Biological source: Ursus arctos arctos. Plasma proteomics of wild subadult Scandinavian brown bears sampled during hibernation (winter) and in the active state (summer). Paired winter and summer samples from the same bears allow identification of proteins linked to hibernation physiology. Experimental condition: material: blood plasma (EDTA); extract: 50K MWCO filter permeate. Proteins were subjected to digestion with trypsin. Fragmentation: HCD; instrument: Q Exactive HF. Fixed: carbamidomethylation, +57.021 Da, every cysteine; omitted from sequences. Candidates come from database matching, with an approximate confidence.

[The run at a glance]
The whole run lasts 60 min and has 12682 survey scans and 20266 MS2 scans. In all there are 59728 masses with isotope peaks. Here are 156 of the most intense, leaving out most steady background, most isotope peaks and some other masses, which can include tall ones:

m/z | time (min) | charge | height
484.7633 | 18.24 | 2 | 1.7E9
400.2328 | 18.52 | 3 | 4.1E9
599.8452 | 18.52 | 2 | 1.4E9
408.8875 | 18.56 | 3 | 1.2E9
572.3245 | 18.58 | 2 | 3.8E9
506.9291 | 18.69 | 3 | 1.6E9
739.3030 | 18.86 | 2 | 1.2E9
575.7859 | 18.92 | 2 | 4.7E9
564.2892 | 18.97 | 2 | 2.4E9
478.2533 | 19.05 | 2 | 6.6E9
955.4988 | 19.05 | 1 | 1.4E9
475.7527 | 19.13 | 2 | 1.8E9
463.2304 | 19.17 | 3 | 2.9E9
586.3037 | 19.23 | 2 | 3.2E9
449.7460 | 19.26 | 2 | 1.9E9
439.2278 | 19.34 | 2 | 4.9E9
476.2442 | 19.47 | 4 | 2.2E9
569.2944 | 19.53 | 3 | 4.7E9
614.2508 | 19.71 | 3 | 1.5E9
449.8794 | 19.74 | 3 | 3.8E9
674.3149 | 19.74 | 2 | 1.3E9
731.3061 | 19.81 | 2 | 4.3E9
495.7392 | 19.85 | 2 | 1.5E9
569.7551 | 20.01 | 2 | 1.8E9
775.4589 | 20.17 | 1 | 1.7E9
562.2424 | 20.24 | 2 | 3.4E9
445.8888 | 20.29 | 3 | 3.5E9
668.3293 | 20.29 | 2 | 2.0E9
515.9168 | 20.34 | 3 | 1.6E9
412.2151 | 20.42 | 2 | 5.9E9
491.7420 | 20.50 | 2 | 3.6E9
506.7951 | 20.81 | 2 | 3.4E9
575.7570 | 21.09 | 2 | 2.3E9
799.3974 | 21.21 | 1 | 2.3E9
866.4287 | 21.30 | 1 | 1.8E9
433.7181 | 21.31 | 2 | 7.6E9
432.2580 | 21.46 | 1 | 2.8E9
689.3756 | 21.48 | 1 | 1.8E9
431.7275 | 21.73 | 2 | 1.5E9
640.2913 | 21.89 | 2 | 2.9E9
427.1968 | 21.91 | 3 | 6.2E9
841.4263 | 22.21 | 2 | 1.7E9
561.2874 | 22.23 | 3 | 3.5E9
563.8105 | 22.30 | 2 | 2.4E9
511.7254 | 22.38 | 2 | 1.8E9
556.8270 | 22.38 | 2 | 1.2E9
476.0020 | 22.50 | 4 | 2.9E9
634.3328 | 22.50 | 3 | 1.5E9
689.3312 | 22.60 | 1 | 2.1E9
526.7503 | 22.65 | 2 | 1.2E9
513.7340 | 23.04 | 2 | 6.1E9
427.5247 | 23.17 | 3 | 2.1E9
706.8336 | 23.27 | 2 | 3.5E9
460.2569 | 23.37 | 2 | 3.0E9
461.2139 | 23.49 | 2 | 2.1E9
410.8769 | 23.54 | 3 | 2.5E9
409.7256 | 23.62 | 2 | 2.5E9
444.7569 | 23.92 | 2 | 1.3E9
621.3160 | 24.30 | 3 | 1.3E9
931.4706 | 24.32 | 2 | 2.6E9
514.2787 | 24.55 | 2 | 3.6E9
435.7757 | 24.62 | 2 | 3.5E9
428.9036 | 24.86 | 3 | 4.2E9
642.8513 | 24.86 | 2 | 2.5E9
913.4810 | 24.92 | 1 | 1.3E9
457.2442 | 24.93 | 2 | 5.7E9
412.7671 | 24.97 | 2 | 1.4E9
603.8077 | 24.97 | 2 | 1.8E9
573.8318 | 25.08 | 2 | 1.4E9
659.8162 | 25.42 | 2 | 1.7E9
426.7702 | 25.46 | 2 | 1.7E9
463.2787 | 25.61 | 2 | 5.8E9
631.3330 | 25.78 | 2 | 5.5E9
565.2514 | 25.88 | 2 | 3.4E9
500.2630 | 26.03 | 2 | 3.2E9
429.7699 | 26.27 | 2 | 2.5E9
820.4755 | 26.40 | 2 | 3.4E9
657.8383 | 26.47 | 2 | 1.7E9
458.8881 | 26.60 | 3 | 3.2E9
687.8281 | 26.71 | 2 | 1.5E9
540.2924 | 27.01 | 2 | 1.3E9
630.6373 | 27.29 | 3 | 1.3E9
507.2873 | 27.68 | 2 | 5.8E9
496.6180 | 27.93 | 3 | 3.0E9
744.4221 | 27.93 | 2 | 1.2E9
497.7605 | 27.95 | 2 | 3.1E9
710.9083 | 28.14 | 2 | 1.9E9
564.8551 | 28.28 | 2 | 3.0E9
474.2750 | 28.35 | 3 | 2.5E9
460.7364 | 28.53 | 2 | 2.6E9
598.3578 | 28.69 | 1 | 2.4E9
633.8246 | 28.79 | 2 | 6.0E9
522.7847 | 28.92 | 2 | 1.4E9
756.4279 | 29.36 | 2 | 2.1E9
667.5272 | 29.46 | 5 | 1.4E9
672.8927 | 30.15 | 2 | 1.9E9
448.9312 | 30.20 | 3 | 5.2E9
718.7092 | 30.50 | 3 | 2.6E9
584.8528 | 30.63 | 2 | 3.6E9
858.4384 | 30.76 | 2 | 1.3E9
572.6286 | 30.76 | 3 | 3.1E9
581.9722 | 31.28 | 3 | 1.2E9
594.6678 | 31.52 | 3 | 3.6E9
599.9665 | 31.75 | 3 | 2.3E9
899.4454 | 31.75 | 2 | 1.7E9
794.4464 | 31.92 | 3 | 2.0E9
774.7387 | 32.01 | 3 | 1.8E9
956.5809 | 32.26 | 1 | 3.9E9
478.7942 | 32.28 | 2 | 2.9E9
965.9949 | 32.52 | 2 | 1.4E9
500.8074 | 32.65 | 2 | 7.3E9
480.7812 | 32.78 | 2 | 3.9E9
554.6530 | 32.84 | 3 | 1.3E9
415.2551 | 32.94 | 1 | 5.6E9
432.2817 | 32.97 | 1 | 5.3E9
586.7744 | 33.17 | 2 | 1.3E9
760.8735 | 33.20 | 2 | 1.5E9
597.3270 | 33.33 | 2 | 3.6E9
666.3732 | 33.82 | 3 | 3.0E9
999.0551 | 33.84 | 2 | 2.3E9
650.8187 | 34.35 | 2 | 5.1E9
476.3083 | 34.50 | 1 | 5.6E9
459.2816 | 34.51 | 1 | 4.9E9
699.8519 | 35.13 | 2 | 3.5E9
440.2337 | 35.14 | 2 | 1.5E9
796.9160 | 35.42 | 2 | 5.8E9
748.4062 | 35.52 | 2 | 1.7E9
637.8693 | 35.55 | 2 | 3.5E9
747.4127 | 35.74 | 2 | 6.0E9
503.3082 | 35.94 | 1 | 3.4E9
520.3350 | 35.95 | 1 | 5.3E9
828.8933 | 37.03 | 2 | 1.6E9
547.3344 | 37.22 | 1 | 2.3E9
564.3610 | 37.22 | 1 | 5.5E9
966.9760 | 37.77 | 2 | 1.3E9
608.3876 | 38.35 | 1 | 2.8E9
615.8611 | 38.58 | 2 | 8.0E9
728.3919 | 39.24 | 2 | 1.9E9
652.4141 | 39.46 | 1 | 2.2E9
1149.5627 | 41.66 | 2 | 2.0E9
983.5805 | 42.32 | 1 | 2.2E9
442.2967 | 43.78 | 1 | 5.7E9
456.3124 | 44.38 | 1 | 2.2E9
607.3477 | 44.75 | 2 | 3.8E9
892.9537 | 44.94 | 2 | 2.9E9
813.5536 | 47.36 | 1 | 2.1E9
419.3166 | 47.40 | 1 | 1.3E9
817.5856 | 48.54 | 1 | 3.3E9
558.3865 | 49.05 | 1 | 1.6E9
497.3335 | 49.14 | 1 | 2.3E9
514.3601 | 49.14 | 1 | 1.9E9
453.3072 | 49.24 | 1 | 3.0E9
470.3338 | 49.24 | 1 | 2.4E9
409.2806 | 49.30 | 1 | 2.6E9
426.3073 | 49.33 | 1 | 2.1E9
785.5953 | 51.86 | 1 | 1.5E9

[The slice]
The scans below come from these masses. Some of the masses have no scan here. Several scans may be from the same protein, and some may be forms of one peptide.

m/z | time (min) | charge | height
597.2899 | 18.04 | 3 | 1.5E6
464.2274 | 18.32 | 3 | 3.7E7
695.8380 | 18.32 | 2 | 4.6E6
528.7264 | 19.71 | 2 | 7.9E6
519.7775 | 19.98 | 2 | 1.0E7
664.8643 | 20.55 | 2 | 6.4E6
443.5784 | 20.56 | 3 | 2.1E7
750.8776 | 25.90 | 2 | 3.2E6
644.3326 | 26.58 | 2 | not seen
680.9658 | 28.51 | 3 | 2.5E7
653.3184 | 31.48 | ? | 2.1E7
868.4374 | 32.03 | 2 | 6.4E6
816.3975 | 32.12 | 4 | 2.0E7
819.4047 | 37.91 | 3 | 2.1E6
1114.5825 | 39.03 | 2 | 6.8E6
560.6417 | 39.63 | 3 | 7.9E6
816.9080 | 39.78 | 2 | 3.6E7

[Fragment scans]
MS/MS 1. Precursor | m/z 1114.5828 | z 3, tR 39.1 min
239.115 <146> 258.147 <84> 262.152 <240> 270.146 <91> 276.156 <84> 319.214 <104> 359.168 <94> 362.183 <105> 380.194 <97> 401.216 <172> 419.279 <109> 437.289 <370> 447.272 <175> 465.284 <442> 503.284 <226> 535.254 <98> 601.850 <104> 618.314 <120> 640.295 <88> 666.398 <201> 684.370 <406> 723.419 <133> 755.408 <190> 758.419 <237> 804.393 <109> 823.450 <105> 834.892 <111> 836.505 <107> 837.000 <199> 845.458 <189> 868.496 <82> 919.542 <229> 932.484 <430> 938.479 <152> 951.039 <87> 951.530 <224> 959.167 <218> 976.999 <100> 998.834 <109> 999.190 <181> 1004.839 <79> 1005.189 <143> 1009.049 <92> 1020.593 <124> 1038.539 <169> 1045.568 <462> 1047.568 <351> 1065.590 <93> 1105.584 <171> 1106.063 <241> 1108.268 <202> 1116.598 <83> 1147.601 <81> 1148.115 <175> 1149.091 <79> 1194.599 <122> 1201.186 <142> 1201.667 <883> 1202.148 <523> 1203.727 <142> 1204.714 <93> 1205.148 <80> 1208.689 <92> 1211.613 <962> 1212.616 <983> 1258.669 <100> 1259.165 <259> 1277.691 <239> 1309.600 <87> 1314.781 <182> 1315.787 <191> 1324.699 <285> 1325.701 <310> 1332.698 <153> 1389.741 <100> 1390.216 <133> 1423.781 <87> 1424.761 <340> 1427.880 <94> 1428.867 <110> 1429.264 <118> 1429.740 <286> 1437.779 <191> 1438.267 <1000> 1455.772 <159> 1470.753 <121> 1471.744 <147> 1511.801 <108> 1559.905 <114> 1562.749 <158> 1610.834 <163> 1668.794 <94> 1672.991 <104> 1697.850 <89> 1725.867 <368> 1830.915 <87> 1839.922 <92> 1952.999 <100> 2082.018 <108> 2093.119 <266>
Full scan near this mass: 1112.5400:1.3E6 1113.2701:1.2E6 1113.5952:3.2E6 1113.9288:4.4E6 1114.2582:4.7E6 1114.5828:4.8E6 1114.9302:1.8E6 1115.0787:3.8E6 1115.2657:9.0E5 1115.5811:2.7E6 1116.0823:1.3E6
Matched peaks: y_3 at 401.22, y_6 at 684.37, y_7 at 755.41, y_8 at 868.50, b_11 at 1194.60, y_11 at 1211.61, y_11+i at 1212.62, y_12 at 1324.70, y_12+i at 1325.70, b_13 at 1470.75, b_13+i at 1471.74
Sequence: GPLNSPRPYPDYLTAGESVLPDMLAPSVPER as its M+3 isotope (90%)
From: Inter-alpha-trypsin inhibitor heavy chain 4 (ITIH4, A0A452RB11, Ursus americanus)

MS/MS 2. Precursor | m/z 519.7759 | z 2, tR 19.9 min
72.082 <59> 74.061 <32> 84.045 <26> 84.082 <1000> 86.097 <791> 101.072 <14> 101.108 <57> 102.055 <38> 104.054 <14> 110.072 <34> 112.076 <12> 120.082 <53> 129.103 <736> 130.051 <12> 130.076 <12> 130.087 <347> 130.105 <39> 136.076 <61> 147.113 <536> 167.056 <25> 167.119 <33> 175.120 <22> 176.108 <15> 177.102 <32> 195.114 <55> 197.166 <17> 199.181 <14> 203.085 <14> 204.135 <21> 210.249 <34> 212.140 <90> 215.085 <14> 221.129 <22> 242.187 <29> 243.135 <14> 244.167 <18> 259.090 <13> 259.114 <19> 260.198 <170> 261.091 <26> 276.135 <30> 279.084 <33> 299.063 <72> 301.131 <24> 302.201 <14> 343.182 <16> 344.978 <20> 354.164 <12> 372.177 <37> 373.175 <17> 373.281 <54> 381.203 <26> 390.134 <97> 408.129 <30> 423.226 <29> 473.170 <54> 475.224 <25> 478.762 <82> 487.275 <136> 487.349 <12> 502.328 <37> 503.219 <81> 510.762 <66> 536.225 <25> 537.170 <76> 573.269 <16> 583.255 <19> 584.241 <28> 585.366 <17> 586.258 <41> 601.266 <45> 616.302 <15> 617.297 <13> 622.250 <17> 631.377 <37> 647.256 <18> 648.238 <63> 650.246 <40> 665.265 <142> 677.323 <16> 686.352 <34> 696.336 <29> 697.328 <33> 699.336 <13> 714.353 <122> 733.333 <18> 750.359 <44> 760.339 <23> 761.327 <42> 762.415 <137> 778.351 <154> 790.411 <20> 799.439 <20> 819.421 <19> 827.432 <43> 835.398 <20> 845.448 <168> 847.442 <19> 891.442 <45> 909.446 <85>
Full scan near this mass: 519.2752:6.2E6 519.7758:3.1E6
Matched peaks: imm. E-H2O at 84.05, imm. K-NH3 at 84.08, imm. L/I at 86.10, a_1 at 101.11, imm. E at 102.06, imm. M at 104.05, y_1-H2O at 129.10, y_1-NH3 at 130.09, y_1 at 147.11, b_2-CH4SO at 212.14, y_2-H2O at 242.19, b_2-NH3 at 259.11, y_2 at 260.20, b_2 at 276.14, b_3-CH4SO at 343.18, int EEI at 372.18, y_3 at 373.28, int MEE at 390.13, int M(+15.99)ME at 408.13, p-CH4SO²⁺ at 487.28, y_4 at 502.33, int MEEI at 503.22, p-NH3²⁺ at 510.76, b_4 at 536.23, int M(+15.99)MEE at 537.17, b_5-CH4SO at 601.27, y_5 at 631.38, b_5-H2O at 647.26, b_5-NH3 at 648.24, b_5 at 665.27, b_6-CH4SO at 714.35, a_6 at 750.36, b_6-H2O at 760.34, b_6-NH3 at 761.33, y_6 at 762.42, b_6 at 778.35, b_7-CH4SO at 827.43, y_7-CH4SO at 845.45, b_7 at 891.44, y_7 at 909.45
Sequence: KM(+15.99)MEEIIK as its M+1 isotope (99%)
From: Fibrinogen gamma chain (FGG, A0A452RFM3, Ursus americanus)

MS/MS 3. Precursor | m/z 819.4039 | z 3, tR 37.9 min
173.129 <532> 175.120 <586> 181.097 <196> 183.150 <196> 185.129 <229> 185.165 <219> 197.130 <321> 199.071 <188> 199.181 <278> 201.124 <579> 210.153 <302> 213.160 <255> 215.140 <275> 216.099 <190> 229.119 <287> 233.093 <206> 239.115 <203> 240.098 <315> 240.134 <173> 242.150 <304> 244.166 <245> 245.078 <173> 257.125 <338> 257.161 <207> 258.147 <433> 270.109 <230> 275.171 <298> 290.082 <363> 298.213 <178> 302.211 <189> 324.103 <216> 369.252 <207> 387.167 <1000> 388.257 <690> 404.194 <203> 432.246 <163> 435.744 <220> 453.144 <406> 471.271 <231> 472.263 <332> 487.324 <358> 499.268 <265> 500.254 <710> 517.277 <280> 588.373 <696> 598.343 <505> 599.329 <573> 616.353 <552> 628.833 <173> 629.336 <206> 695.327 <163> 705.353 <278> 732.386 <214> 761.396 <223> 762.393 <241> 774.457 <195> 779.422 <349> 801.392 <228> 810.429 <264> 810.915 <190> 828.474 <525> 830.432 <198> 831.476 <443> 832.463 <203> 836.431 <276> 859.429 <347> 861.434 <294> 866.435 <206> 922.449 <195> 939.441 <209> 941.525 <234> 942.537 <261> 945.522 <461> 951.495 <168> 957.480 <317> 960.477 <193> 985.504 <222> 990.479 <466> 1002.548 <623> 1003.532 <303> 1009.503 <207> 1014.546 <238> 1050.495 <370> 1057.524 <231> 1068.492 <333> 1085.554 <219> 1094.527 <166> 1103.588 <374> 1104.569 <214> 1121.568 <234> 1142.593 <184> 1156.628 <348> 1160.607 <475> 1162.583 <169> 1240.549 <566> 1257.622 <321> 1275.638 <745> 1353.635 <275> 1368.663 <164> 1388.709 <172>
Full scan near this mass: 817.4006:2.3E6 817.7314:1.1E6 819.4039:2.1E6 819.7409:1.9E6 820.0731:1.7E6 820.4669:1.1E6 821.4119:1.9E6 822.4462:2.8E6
Matched peaks: int TV-CO at 173.13, int LV-CO at 185.17, int TV at 201.12, int LV at 213.16, int GTG at 216.10, int ID at 229.12, b_2-H2O at 239.12, b_2-NH3 at 240.10, int LQ at 242.15, y_4²⁺ at 244.17, b_2 at 257.13, y_2-H2O at 257.16, y_2-NH3 at 258.15, y_2 at 275.17, int CE at 290.08, int YC at 324.10, b_3-NH3 at 387.17, y_3 at 388.26, b_3 at 404.19, int YCE at 453.14, y_4 at 487.32, b_4-H2O at 499.27, b_4-NH3 at 500.25, b_4 at 517.28, y_5 at 588.37, b_5-H2O at 598.34, b_5-NH3 at 599.33, b_5 at 616.35, b_6-H2O at 761.40, b_6-NH3 at 762.39, y_6 at 774.46, b_6 at 779.42, y_7 at 831.48, b_7 at 939.44, y_8 at 945.52, y_9-NH3 at 985.50, y_9 at 1002.55, b_8 at 1068.49, y_10 at 1103.59, y_11-H2O at 1142.59, y_11 at 1160.61, y_12-H2O at 1257.62, y_12 at 1275.64, b_11 at 1353.64, y_13 at 1388.71
Sequence: QQFLVYCEIDGTGNGWTVLQK (99%)
From: Fibrinogen gamma chain (FGG, A0A452RFM3, Ursus americanus)

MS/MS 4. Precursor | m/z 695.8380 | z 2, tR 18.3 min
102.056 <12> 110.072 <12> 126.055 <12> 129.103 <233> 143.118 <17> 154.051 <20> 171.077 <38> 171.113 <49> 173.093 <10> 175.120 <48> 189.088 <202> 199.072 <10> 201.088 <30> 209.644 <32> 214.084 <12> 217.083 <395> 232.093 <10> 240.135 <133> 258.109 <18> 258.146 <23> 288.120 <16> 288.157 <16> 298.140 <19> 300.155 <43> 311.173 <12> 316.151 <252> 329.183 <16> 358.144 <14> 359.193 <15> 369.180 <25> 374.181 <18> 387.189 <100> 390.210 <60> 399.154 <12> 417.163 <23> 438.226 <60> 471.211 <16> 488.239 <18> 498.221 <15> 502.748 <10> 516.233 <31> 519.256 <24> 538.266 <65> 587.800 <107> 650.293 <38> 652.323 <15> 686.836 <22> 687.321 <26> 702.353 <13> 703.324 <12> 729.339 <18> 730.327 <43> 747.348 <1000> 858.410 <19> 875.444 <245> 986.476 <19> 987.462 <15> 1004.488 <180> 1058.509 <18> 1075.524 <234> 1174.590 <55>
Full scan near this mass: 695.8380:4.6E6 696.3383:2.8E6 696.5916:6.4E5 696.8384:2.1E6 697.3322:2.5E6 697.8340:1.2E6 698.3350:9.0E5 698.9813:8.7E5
Matched peaks: imm. E at 102.06, int VA-CO at 143.12, int VA at 171.11, int AE-CO at 173.09, y_1 at 175.12, a_2 at 189.09, b_2-H2O at 199.07, int AE at 201.09, b_2 at 217.08, int EK-H2O at 240.14, int EK at 258.15, a_3 at 288.16, b_3-H2O at 298.14, int EVA at 300.16, int AEK-H2O at 311.17, b_3 at 316.15, int AEK at 329.18, int PME at 358.14, a_4 at 359.19, b_4-H2O at 369.18, y_6²⁺ at 374.18, b_4 at 387.19, y_3 at 390.21, y_7²⁺ at 438.23, a_5 at 488.24, b_5-H2O at 498.22, y_8²⁺ at 502.75, b_5 at 516.23, y_4 at 519.26, y_9²⁺ at 538.27, y_10²⁺ at 587.80, y_5 at 650.29, y_11²⁺ at 652.32, p-H2O²⁺ at 686.84, p-NH3²⁺ at 687.32, y_6-H2O at 729.34, y_6-NH3 at 730.33, y_6 at 747.35, y_7-NH3 at 858.41, y_7 at 875.44, y_8-H2O at 986.48, y_8-NH3 at 987.46, y_8 at 1004.49, y_9 at 1075.52, y_10 at 1174.59
Sequence: SEVAEKPMETNR (99%)
From: Inter-alpha-trypsin inhibitor heavy chain 4 (ITIH4, A0A452RB11, Ursus americanus)

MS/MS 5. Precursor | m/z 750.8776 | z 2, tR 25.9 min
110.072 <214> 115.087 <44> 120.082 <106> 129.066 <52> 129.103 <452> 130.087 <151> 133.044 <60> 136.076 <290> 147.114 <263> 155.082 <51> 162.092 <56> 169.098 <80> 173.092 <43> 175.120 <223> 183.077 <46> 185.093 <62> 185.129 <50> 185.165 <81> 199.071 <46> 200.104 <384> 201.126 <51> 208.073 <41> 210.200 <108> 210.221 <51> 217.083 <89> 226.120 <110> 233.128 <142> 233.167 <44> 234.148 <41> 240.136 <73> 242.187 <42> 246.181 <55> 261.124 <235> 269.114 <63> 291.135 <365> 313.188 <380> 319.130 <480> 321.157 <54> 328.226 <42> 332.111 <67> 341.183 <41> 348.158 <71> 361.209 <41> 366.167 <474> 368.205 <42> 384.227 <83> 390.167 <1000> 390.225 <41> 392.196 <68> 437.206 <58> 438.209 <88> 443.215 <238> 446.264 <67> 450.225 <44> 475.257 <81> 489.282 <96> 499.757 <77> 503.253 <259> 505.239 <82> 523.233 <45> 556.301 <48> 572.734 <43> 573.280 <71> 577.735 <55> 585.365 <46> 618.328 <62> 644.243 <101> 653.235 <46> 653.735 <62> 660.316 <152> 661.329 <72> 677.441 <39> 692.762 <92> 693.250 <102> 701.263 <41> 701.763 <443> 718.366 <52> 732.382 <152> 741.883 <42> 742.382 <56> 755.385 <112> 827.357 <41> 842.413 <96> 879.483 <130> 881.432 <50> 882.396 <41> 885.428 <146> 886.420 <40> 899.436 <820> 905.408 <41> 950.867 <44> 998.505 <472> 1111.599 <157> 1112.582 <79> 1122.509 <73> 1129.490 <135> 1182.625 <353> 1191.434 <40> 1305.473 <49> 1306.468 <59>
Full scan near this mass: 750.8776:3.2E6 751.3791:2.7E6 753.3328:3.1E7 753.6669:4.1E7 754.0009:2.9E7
Matched peaks: imm. H at 110.07, imm. Y at 136.08, a_1 at 162.09, y_1 at 175.12, int AL at 185.13, int ES-H2O at 199.07, int ES at 217.08, a_2 at 291.14, b_2 at 319.13, b_3 at 390.17, y_8²⁺ at 450.23, a_4 at 475.26, y_4 at 489.28, y_9²⁺ at 499.76, b_4 at 503.25, y_10²⁺ at 556.30, y_5 at 618.33, p-H2O²⁺ at 741.88, p-H2O²⁺+i at 742.38, y_6 at 755.39, y_7 at 842.41, y_8-H2O at 881.43, y_8-NH3 at 882.40, y_8 at 899.44, y_9 at 998.51, y_10 at 1111.60, y_11 at 1182.63
Sequence: (+26.02)-YEALVGSHESNIR (80%)
From: Fibrinogen gamma chain (FGG, A0A452RFM3, Ursus americanus), if the peptide is right

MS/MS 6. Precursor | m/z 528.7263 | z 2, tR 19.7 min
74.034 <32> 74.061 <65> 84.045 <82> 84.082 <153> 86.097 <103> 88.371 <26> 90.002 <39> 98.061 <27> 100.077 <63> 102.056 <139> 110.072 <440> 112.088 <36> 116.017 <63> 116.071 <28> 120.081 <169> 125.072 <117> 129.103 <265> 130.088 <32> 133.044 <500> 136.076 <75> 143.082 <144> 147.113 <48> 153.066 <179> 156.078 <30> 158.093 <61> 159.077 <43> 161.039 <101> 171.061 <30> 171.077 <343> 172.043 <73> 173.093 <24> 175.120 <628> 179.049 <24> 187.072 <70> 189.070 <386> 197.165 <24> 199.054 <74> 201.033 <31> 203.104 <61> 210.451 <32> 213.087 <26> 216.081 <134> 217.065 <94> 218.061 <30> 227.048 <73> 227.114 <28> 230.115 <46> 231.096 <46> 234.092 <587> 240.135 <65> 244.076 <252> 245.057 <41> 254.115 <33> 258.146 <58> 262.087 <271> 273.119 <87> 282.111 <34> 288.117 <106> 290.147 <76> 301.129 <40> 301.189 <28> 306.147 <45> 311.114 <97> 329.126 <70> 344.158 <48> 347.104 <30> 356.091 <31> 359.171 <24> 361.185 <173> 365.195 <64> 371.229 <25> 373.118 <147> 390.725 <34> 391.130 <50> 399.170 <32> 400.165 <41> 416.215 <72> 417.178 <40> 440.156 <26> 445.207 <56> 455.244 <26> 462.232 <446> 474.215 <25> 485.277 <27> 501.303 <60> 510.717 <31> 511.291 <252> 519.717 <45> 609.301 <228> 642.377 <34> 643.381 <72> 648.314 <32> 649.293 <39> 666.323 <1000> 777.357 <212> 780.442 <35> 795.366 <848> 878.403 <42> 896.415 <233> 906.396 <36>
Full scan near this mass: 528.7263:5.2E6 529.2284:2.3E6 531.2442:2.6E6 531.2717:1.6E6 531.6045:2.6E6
Matched peaks: imm. T at 74.06, imm. E-H2O at 84.05, imm. E at 102.06, imm. R-NH3 at 112.09, imm. F at 120.08, a_1 at 133.04, y_1-NH3 at 158.09, int EG-CO at 159.08, int TA at 173.09, y_1 at 175.12, int EG at 187.07, int TE-CO at 203.10, int TE-H2O at 213.09, int TE at 231.10, a_2 at 234.09, b_2-H2O at 244.08, b_2 at 262.09, y_2-NH3 at 273.12, int TEG at 288.12, y_2 at 290.15, int GFT at 306.15, y_3-NH3 at 344.16, y_3 at 361.19, b_3-H2O at 373.12, b_3 at 391.13, y_4-NH3 at 445.21, y_4 at 462.23, p-H2O²⁺ at 519.72, y_5 at 609.30, y_6-H2O at 648.31, y_6-NH3 at 649.29, y_6 at 666.32, y_7-H2O at 777.36, y_7 at 795.37, y_8-H2O at 878.40, y_8 at 896.42
Sequence: CTEGFTADR (99%)
From: Vitronectin (VTN, A0A384CFD0, Ursus maritimus)

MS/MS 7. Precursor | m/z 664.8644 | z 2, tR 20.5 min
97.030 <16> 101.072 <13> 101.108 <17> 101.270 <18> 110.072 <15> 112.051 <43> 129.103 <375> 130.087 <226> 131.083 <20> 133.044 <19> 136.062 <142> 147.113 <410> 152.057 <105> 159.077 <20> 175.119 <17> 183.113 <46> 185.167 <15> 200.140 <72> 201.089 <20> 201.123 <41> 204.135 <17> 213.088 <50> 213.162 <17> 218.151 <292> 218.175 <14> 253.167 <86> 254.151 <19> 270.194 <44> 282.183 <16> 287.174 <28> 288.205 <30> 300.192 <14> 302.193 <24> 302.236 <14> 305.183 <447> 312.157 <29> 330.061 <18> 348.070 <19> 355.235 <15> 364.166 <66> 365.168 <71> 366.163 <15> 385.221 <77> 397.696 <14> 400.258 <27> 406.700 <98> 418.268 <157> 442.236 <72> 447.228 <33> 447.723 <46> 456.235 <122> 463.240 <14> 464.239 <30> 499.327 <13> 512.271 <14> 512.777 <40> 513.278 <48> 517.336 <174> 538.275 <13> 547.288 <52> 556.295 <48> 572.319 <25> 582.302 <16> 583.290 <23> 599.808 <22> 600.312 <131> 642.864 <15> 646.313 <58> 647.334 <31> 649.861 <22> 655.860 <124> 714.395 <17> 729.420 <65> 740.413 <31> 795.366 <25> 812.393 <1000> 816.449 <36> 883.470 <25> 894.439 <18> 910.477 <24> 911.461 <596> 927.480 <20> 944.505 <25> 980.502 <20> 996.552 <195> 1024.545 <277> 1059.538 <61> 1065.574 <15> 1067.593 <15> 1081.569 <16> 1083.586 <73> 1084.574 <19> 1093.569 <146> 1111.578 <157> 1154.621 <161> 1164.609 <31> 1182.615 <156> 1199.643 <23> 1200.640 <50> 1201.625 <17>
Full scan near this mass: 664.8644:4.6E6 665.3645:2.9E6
Matched peaks: imm. Q at 101.07, imm. K at 101.11, y_1-H2O at 129.10, y_1-NH3 at 130.09, int SA-CO at 131.08, y_1 at 147.11, int SA at 159.08, int VL-CO at 185.17, y_2-H2O at 200.14, y_2-NH3 at 201.12, int PD at 213.09, int VL at 213.16, y_2 at 218.15, b_2-NH3 at 253.17, b_2 at 270.19, int VLS-H2O at 282.18, y_3-H2O at 287.17, int VLS at 300.19, y_3 at 305.18, int PDV at 312.16, b_3 at 385.22, b_7-H2O²⁺ at 397.70, y_4-H2O at 400.26, b_7²⁺ at 406.70, y_4 at 418.27, b_8-H2O²⁺ at 447.23, b_8-NH3²⁺ at 447.72, b_8²⁺ at 456.24, y_5-H2O at 499.33, int PDVLS at 512.27, b_9²⁺ at 512.78, b_4 at 513.28, y_5 at 517.34, b_10-H2O²⁺ at 547.29, b_10²⁺ at 556.30, a_5 at 572.32, b_5-H2O at 582.30, b_5-NH3 at 583.29, y_11-NH3²⁺ at 599.81, b_5 at 600.31, p-H2O²⁺ at 655.86, y_7 at 729.42, b_7-NH3 at 795.37, b_7 at 812.39, y_8 at 816.45, a_8 at 883.47, b_8-NH3 at 894.44, b_8 at 911.46, y_9-NH3 at 927.48, y_9 at 944.51, a_9 at 996.55, b_9 at 1024.55, y_10 at 1059.54, a_10 at 1083.59, b_10-H2O at 1093.57, b_10 at 1111.58, a_11 at 1154.62, b_11-H2O at 1164.61, b_11 at 1182.62
Sequence: LRDQSPDVLSAK (99%)
From: Inter-alpha-trypsin inhibitor heavy chain 4 (ITIH4, A0A452RB11, Ursus americanus)

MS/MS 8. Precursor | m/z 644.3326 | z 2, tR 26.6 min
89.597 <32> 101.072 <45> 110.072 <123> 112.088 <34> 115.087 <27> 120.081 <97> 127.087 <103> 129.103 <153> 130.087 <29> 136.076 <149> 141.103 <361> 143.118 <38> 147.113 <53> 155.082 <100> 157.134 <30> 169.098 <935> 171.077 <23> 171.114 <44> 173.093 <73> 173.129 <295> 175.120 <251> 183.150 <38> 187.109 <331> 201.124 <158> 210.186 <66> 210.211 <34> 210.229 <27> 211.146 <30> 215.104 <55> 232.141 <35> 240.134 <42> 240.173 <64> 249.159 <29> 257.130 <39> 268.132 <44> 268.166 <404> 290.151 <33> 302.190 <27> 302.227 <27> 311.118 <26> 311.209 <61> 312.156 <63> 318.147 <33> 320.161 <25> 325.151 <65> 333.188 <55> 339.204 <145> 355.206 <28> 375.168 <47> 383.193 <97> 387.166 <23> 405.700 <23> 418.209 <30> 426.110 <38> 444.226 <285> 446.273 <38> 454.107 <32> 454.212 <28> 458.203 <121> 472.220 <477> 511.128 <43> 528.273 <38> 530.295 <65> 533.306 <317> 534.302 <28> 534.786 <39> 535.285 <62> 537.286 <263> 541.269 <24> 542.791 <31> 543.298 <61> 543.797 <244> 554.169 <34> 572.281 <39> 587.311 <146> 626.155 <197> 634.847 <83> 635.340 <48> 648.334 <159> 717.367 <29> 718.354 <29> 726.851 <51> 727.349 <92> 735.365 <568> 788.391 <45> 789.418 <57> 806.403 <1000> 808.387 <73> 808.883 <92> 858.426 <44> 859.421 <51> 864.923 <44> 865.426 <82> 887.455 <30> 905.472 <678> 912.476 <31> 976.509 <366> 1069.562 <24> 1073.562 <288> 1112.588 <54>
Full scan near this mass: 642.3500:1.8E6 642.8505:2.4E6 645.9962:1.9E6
Matched peaks: imm. R-NH3 at 112.09, int PA-CO at 141.10, int AV-CO at 143.12, int PA at 169.10, int AV at 171.11, int SI-CO at 173.13, y_1 at 175.12, a_2 at 187.11, int SI at 201.12, b_2 at 215.10, y_2 at 232.14, int VPA at 268.17, b_3 at 312.16, y_3 at 333.19, int PAVA at 339.20, b_4 at 383.19, y_4 at 446.27, y_5 at 533.31, b_6-H2O at 535.29, y_11²⁺ at 537.29, y_6 at 648.33, y_7 at 735.37, y_8-H2O at 788.39, y_8 at 806.40, y_9-H2O at 887.46, y_9 at 905.47, y_10 at 976.51, y_11 at 1073.56
Sequence: DVPAVASDSITGR (99%)
From: Inter-alpha-trypsin inhibitor heavy chain 4 (ITIH4, A0A452RB11, Ursus americanus)

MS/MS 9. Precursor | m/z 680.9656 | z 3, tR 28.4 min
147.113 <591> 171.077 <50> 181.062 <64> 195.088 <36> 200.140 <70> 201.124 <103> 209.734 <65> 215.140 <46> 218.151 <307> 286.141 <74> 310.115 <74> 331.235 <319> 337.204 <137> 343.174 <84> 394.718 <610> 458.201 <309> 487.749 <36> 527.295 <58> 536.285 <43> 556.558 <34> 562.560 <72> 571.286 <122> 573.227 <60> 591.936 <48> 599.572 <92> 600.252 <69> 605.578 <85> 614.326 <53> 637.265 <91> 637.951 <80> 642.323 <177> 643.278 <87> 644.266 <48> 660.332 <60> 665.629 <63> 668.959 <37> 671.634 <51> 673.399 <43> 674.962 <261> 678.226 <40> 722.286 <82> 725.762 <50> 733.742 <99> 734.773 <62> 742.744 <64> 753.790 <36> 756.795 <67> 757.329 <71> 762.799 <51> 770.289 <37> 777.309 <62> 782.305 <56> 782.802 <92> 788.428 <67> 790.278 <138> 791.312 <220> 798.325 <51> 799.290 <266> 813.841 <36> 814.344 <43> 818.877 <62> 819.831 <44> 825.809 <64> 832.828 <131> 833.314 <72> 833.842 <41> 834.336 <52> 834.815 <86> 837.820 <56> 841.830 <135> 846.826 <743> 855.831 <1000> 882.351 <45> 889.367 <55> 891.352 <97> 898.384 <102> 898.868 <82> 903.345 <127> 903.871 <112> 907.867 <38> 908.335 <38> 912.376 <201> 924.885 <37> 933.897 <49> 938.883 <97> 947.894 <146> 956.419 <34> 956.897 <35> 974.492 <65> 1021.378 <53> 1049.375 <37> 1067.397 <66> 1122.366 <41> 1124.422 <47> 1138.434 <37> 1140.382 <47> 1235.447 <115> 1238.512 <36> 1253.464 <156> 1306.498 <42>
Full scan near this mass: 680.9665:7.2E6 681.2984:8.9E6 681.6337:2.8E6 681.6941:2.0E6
Matched peaks: no ion series assigned
Sequence: unknown

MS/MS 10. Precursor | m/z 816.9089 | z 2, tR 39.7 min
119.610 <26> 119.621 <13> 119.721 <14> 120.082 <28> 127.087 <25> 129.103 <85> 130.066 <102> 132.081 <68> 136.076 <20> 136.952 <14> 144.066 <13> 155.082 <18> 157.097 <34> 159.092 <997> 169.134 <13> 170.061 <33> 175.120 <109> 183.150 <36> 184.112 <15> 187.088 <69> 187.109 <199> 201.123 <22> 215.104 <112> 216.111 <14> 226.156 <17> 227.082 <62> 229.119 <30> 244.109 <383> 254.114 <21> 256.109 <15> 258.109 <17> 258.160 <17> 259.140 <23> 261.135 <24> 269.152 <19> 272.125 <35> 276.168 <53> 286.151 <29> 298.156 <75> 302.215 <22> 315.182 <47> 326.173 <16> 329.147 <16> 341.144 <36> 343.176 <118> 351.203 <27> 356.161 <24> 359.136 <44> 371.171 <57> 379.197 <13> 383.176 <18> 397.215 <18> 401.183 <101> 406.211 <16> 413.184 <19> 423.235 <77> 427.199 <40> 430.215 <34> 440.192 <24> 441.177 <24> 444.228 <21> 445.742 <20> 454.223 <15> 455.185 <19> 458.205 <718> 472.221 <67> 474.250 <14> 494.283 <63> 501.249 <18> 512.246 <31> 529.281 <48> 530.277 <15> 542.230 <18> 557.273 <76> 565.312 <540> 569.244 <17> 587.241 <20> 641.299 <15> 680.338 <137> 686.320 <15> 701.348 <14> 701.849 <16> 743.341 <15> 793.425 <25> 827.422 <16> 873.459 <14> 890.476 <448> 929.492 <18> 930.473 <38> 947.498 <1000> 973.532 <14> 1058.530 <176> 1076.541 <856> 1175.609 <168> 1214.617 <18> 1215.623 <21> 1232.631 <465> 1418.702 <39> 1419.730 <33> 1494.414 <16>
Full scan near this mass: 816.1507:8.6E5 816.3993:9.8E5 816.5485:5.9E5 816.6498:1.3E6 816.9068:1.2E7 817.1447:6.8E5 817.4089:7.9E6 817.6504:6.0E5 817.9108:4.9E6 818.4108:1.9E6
Matched peaks: imm. F at 120.08, int GP-CO at 127.09, int GV-CO at 129.10, int GP at 155.08, int GV at 157.10, imm. W at 159.09, y_1 at 175.12, a_2 at 187.11, int VE-CO at 201.12, b_2 at 215.10, int VE at 229.12, int WG at 244.11, int DAA at 258.11, y_2-H2O at 258.16, y_2-NH3 at 259.14, y_2 at 276.17, int PID at 326.17, int VWG at 343.18, b_3-H2O at 383.18, y_7²⁺ at 397.22, b_3 at 401.18, y_3-NH3 at 406.21, y_3 at 423.24, b_4-H2O at 440.19, y_8²⁺ at 445.74, b_4 at 458.21, int WGVE at 472.22, y_9²⁺ at 474.25, a_5 at 529.28, b_5 at 557.27, y_5 at 565.31, y_6 at 680.34, b_6 at 686.32, y_13-NH3²⁺ at 701.35, y_13-NH3²⁺+i at 701.85, b_7 at 743.34, y_7 at 793.43, y_8 at 890.48, y_9-H2O at 929.49, y_9-NH3 at 930.47, y_9 at 947.50, y_10-H2O at 1058.53, y_10 at 1076.54, y_11 at 1175.61, y_12-H2O at 1214.62, y_12-H2O+i at 1215.62, y_12 at 1232.63, y_13 at 1418.70
Sequence: DVWGVEGPIDAAFTR (99%)
From: Vitronectin (VTN, A0A384CFD0, Ursus maritimus)

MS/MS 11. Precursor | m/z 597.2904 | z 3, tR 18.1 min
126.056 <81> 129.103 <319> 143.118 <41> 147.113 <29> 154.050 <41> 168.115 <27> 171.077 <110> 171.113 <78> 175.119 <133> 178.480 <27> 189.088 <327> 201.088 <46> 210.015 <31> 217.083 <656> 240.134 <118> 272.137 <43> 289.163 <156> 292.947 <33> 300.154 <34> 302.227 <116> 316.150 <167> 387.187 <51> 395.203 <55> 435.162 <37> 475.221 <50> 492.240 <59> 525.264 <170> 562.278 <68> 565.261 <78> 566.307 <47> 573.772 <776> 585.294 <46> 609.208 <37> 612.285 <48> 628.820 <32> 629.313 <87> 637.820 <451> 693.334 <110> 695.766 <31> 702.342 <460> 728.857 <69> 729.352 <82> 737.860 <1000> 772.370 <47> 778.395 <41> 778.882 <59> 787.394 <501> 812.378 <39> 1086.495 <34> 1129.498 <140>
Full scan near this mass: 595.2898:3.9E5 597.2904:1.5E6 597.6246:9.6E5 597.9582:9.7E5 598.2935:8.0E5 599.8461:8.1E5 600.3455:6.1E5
Compared with scan 4, this peptide measures about 399.19 Da heavier. Recurring here: scan 4's b_2, b_3, b_4 and y_1. Moved by the same mass, divided by the ion's charge: scan 4's y_6²⁺ to 573.77 (y_9²⁺ here), y_7²⁺ to 637.82 (y_10²⁺ here), y_8²⁺ to 702.34 (y_11²⁺ here), y_9²⁺ to 737.86 (y_12²⁺ here), y_10²⁺ to 787.39 (y_13²⁺ here).
Matched peaks: int VA-CO at 143.12, int VA at 171.11, y_1 at 175.12, a_2 at 189.09, int AE at 201.09, b_2 at 217.08, y_2-NH3 at 272.14, y_2 at 289.16, int EVA at 300.15, b_3 at 316.15, b_4 at 387.19, y_6²⁺ at 395.20, y_12³⁺ at 492.24, y_13³⁺ at 525.26, y_9-NH3²⁺ at 565.26, y_9²⁺ at 573.77, y_10-H2O²⁺ at 628.82, y_10²⁺ at 637.82, y_11-H2O²⁺ at 693.33, y_11²⁺ at 702.34, y_12-H2O²⁺ at 728.86, y_12-NH3²⁺ at 729.35, y_12²⁺ at 737.86, y_6-NH3 at 772.37, y_13-H2O²⁺ at 778.40, y_13-NH3²⁺ at 778.88, y_13²⁺ at 787.39
Sequence: SEVAEKPMETNRENR (99%)
From: Inter-alpha-trypsin inhibitor heavy chain 4 (ITIH4, A0A452RB11, Ursus americanus)

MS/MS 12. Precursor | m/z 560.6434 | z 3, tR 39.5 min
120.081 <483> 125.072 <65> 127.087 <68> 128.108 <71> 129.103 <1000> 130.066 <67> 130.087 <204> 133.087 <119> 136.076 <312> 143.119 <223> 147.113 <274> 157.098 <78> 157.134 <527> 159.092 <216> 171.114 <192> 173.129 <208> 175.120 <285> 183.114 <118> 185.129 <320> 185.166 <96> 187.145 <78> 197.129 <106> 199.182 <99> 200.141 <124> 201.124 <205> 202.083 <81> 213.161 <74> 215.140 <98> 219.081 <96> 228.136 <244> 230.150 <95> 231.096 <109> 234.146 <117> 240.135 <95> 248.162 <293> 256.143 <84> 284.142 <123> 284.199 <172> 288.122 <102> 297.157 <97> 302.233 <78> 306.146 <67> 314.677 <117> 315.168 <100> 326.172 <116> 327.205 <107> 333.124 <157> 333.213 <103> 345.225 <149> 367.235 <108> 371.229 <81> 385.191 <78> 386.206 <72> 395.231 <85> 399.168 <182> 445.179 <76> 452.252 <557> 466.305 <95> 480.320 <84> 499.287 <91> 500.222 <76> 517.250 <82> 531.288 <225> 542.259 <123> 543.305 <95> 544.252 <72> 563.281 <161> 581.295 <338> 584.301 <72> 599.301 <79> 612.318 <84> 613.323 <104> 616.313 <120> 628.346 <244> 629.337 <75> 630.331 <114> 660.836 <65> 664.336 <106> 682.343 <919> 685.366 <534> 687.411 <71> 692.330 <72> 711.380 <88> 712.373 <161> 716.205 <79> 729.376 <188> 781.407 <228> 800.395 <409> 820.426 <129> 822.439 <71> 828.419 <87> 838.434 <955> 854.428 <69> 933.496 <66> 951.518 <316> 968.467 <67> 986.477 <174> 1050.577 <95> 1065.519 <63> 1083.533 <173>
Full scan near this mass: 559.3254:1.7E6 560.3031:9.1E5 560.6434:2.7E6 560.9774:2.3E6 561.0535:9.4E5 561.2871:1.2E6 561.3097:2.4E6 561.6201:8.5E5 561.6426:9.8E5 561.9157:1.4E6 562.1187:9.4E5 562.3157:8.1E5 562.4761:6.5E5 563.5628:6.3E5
Matched peaks: imm. W at 159.09, a_2 at 173.13, y_1 at 175.12, b_2-H2O at 183.11, b_2 at 201.12, int IGL at 284.20, y_6²⁺ at 314.68, y_3 at 345.23, b_4 at 371.23, int PWD at 399.17, b_5-H2O at 466.31, y_5 at 531.29, y_10²⁺ at 542.26, y_6 at 628.35, y_7 at 685.37, y_8 at 800.40, y_9-H2O at 968.47, y_9 at 986.48, y_10-H2O at 1065.52, y_10 at 1083.53
Sequence: VTIGLLPWDGPGEGLR (99%)
From: Inter-alpha-trypsin inhibitor heavy chain 4 (ITIH4, A0A452RB11, Ursus americanus)

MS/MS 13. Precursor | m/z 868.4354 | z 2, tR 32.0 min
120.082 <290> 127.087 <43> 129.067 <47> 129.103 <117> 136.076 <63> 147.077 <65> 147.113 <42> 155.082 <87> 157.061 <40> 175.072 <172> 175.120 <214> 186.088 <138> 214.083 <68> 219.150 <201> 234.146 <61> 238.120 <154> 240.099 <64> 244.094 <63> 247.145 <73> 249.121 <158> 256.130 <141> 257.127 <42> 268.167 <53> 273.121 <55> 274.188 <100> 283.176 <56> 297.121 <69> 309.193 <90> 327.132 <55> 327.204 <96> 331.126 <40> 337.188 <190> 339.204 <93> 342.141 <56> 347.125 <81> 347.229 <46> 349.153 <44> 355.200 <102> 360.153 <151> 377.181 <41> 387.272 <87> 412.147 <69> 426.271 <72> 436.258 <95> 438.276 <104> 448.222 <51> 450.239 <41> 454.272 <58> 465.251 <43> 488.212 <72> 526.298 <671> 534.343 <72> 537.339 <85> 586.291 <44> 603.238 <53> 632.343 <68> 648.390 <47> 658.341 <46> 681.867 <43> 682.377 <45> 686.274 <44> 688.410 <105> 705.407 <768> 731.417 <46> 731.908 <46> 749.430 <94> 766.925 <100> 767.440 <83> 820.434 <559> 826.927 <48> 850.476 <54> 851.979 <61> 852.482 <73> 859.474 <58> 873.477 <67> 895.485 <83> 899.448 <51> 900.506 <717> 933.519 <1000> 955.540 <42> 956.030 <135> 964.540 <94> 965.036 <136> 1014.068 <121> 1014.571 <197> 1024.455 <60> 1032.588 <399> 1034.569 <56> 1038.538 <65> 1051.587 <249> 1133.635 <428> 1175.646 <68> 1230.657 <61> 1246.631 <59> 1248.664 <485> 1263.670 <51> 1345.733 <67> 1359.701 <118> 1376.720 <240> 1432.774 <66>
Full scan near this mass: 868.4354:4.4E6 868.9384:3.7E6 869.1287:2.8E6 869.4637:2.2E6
Matched peaks: imm. F at 120.08, a_2 at 147.08, b_2-H2O at 157.06, b_2 at 175.07, y_1 at 175.12, int GQ at 186.09, b_3-H2O at 214.08, int QD at 244.09, int QQ at 257.13, int SGQ at 273.12, y_2 at 274.19, b_4-H2O at 342.14, b_4 at 360.15, y_3 at 387.27, b_5 at 488.21, y_4 at 534.34, b_6 at 603.24, y_5 at 648.39, b_7-H2O at 686.27, y_6 at 705.41, y_7 at 820.43, y_8 at 933.52, y_9-H2O at 1014.57, y_9 at 1032.59, y_10 at 1133.64, y_11-H2O at 1230.66, y_11 at 1248.66, y_12-NH3 at 1359.70, y_12 at 1376.72
Sequence: SSGQQDTVLDGNFIVR (99%)
From: Inter-alpha-trypsin inhibitor heavy chain 4 (ITIH4, A0A452RB11, Ursus americanus)

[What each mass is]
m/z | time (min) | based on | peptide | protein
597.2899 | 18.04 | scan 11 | SEVAEKPMETNRENR | ITIH4
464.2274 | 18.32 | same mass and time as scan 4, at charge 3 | SEVAEKPMETNR | ITIH4
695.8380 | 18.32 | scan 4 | SEVAEKPMETNR | ITIH4
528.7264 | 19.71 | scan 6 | CTEGFTADR | VTN
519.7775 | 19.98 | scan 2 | KM(+15.99)MEEIIK as its M+1 isotope | FGG
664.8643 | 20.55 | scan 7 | LRDQSPDVLSAK | ITIH4
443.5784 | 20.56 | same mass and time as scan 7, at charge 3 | LRDQSPDVLSAK | ITIH4
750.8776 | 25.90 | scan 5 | (+26.02)-YEALVGSHESNIR (uncertain) | FGG, if the peptide is right
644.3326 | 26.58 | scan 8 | DVPAVASDSITGR | ITIH4
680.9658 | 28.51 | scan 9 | unknown | -
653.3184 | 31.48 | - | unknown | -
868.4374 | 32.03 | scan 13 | SSGQQDTVLDGNFIVR | ITIH4
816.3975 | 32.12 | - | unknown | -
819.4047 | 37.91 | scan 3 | QQFLVYCEIDGTGNGWTVLQK | FGG
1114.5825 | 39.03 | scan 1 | GPLNSPRPYPDYLTAGESVLPDMLAPSVPER as its M+3 isotope | ITIH4
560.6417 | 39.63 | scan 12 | VTIGLLPWDGPGEGLR | ITIH4
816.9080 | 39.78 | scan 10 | DVWGVEGPIDAAFTR | VTN

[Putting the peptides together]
- Scans 1, 4, 7, 8, 11, 12 and 13: 7 peptides of Inter-alpha-trypsin inhibitor heavy chain 4 (ITIH4, A0A452RB11, Ursus americanus). These scans cover residues 224-239, 496-507, 601-615, 657-687, 698-710 and 857-872 of its 944 residues.
- Scans 2 and 3: 2 peptides of Fibrinogen gamma chain (FGG, A0A452RFM3, Ursus americanus). These scans cover residues 114-121 and 202-222 of its 437 residues. Scan 5 may belong here too.
- Scans 6 and 10: 2 peptides of Vitronectin (VTN, A0A384CFD0, Ursus maritimus). These scans cover residues 28-36 and 190-204 of its 470 residues.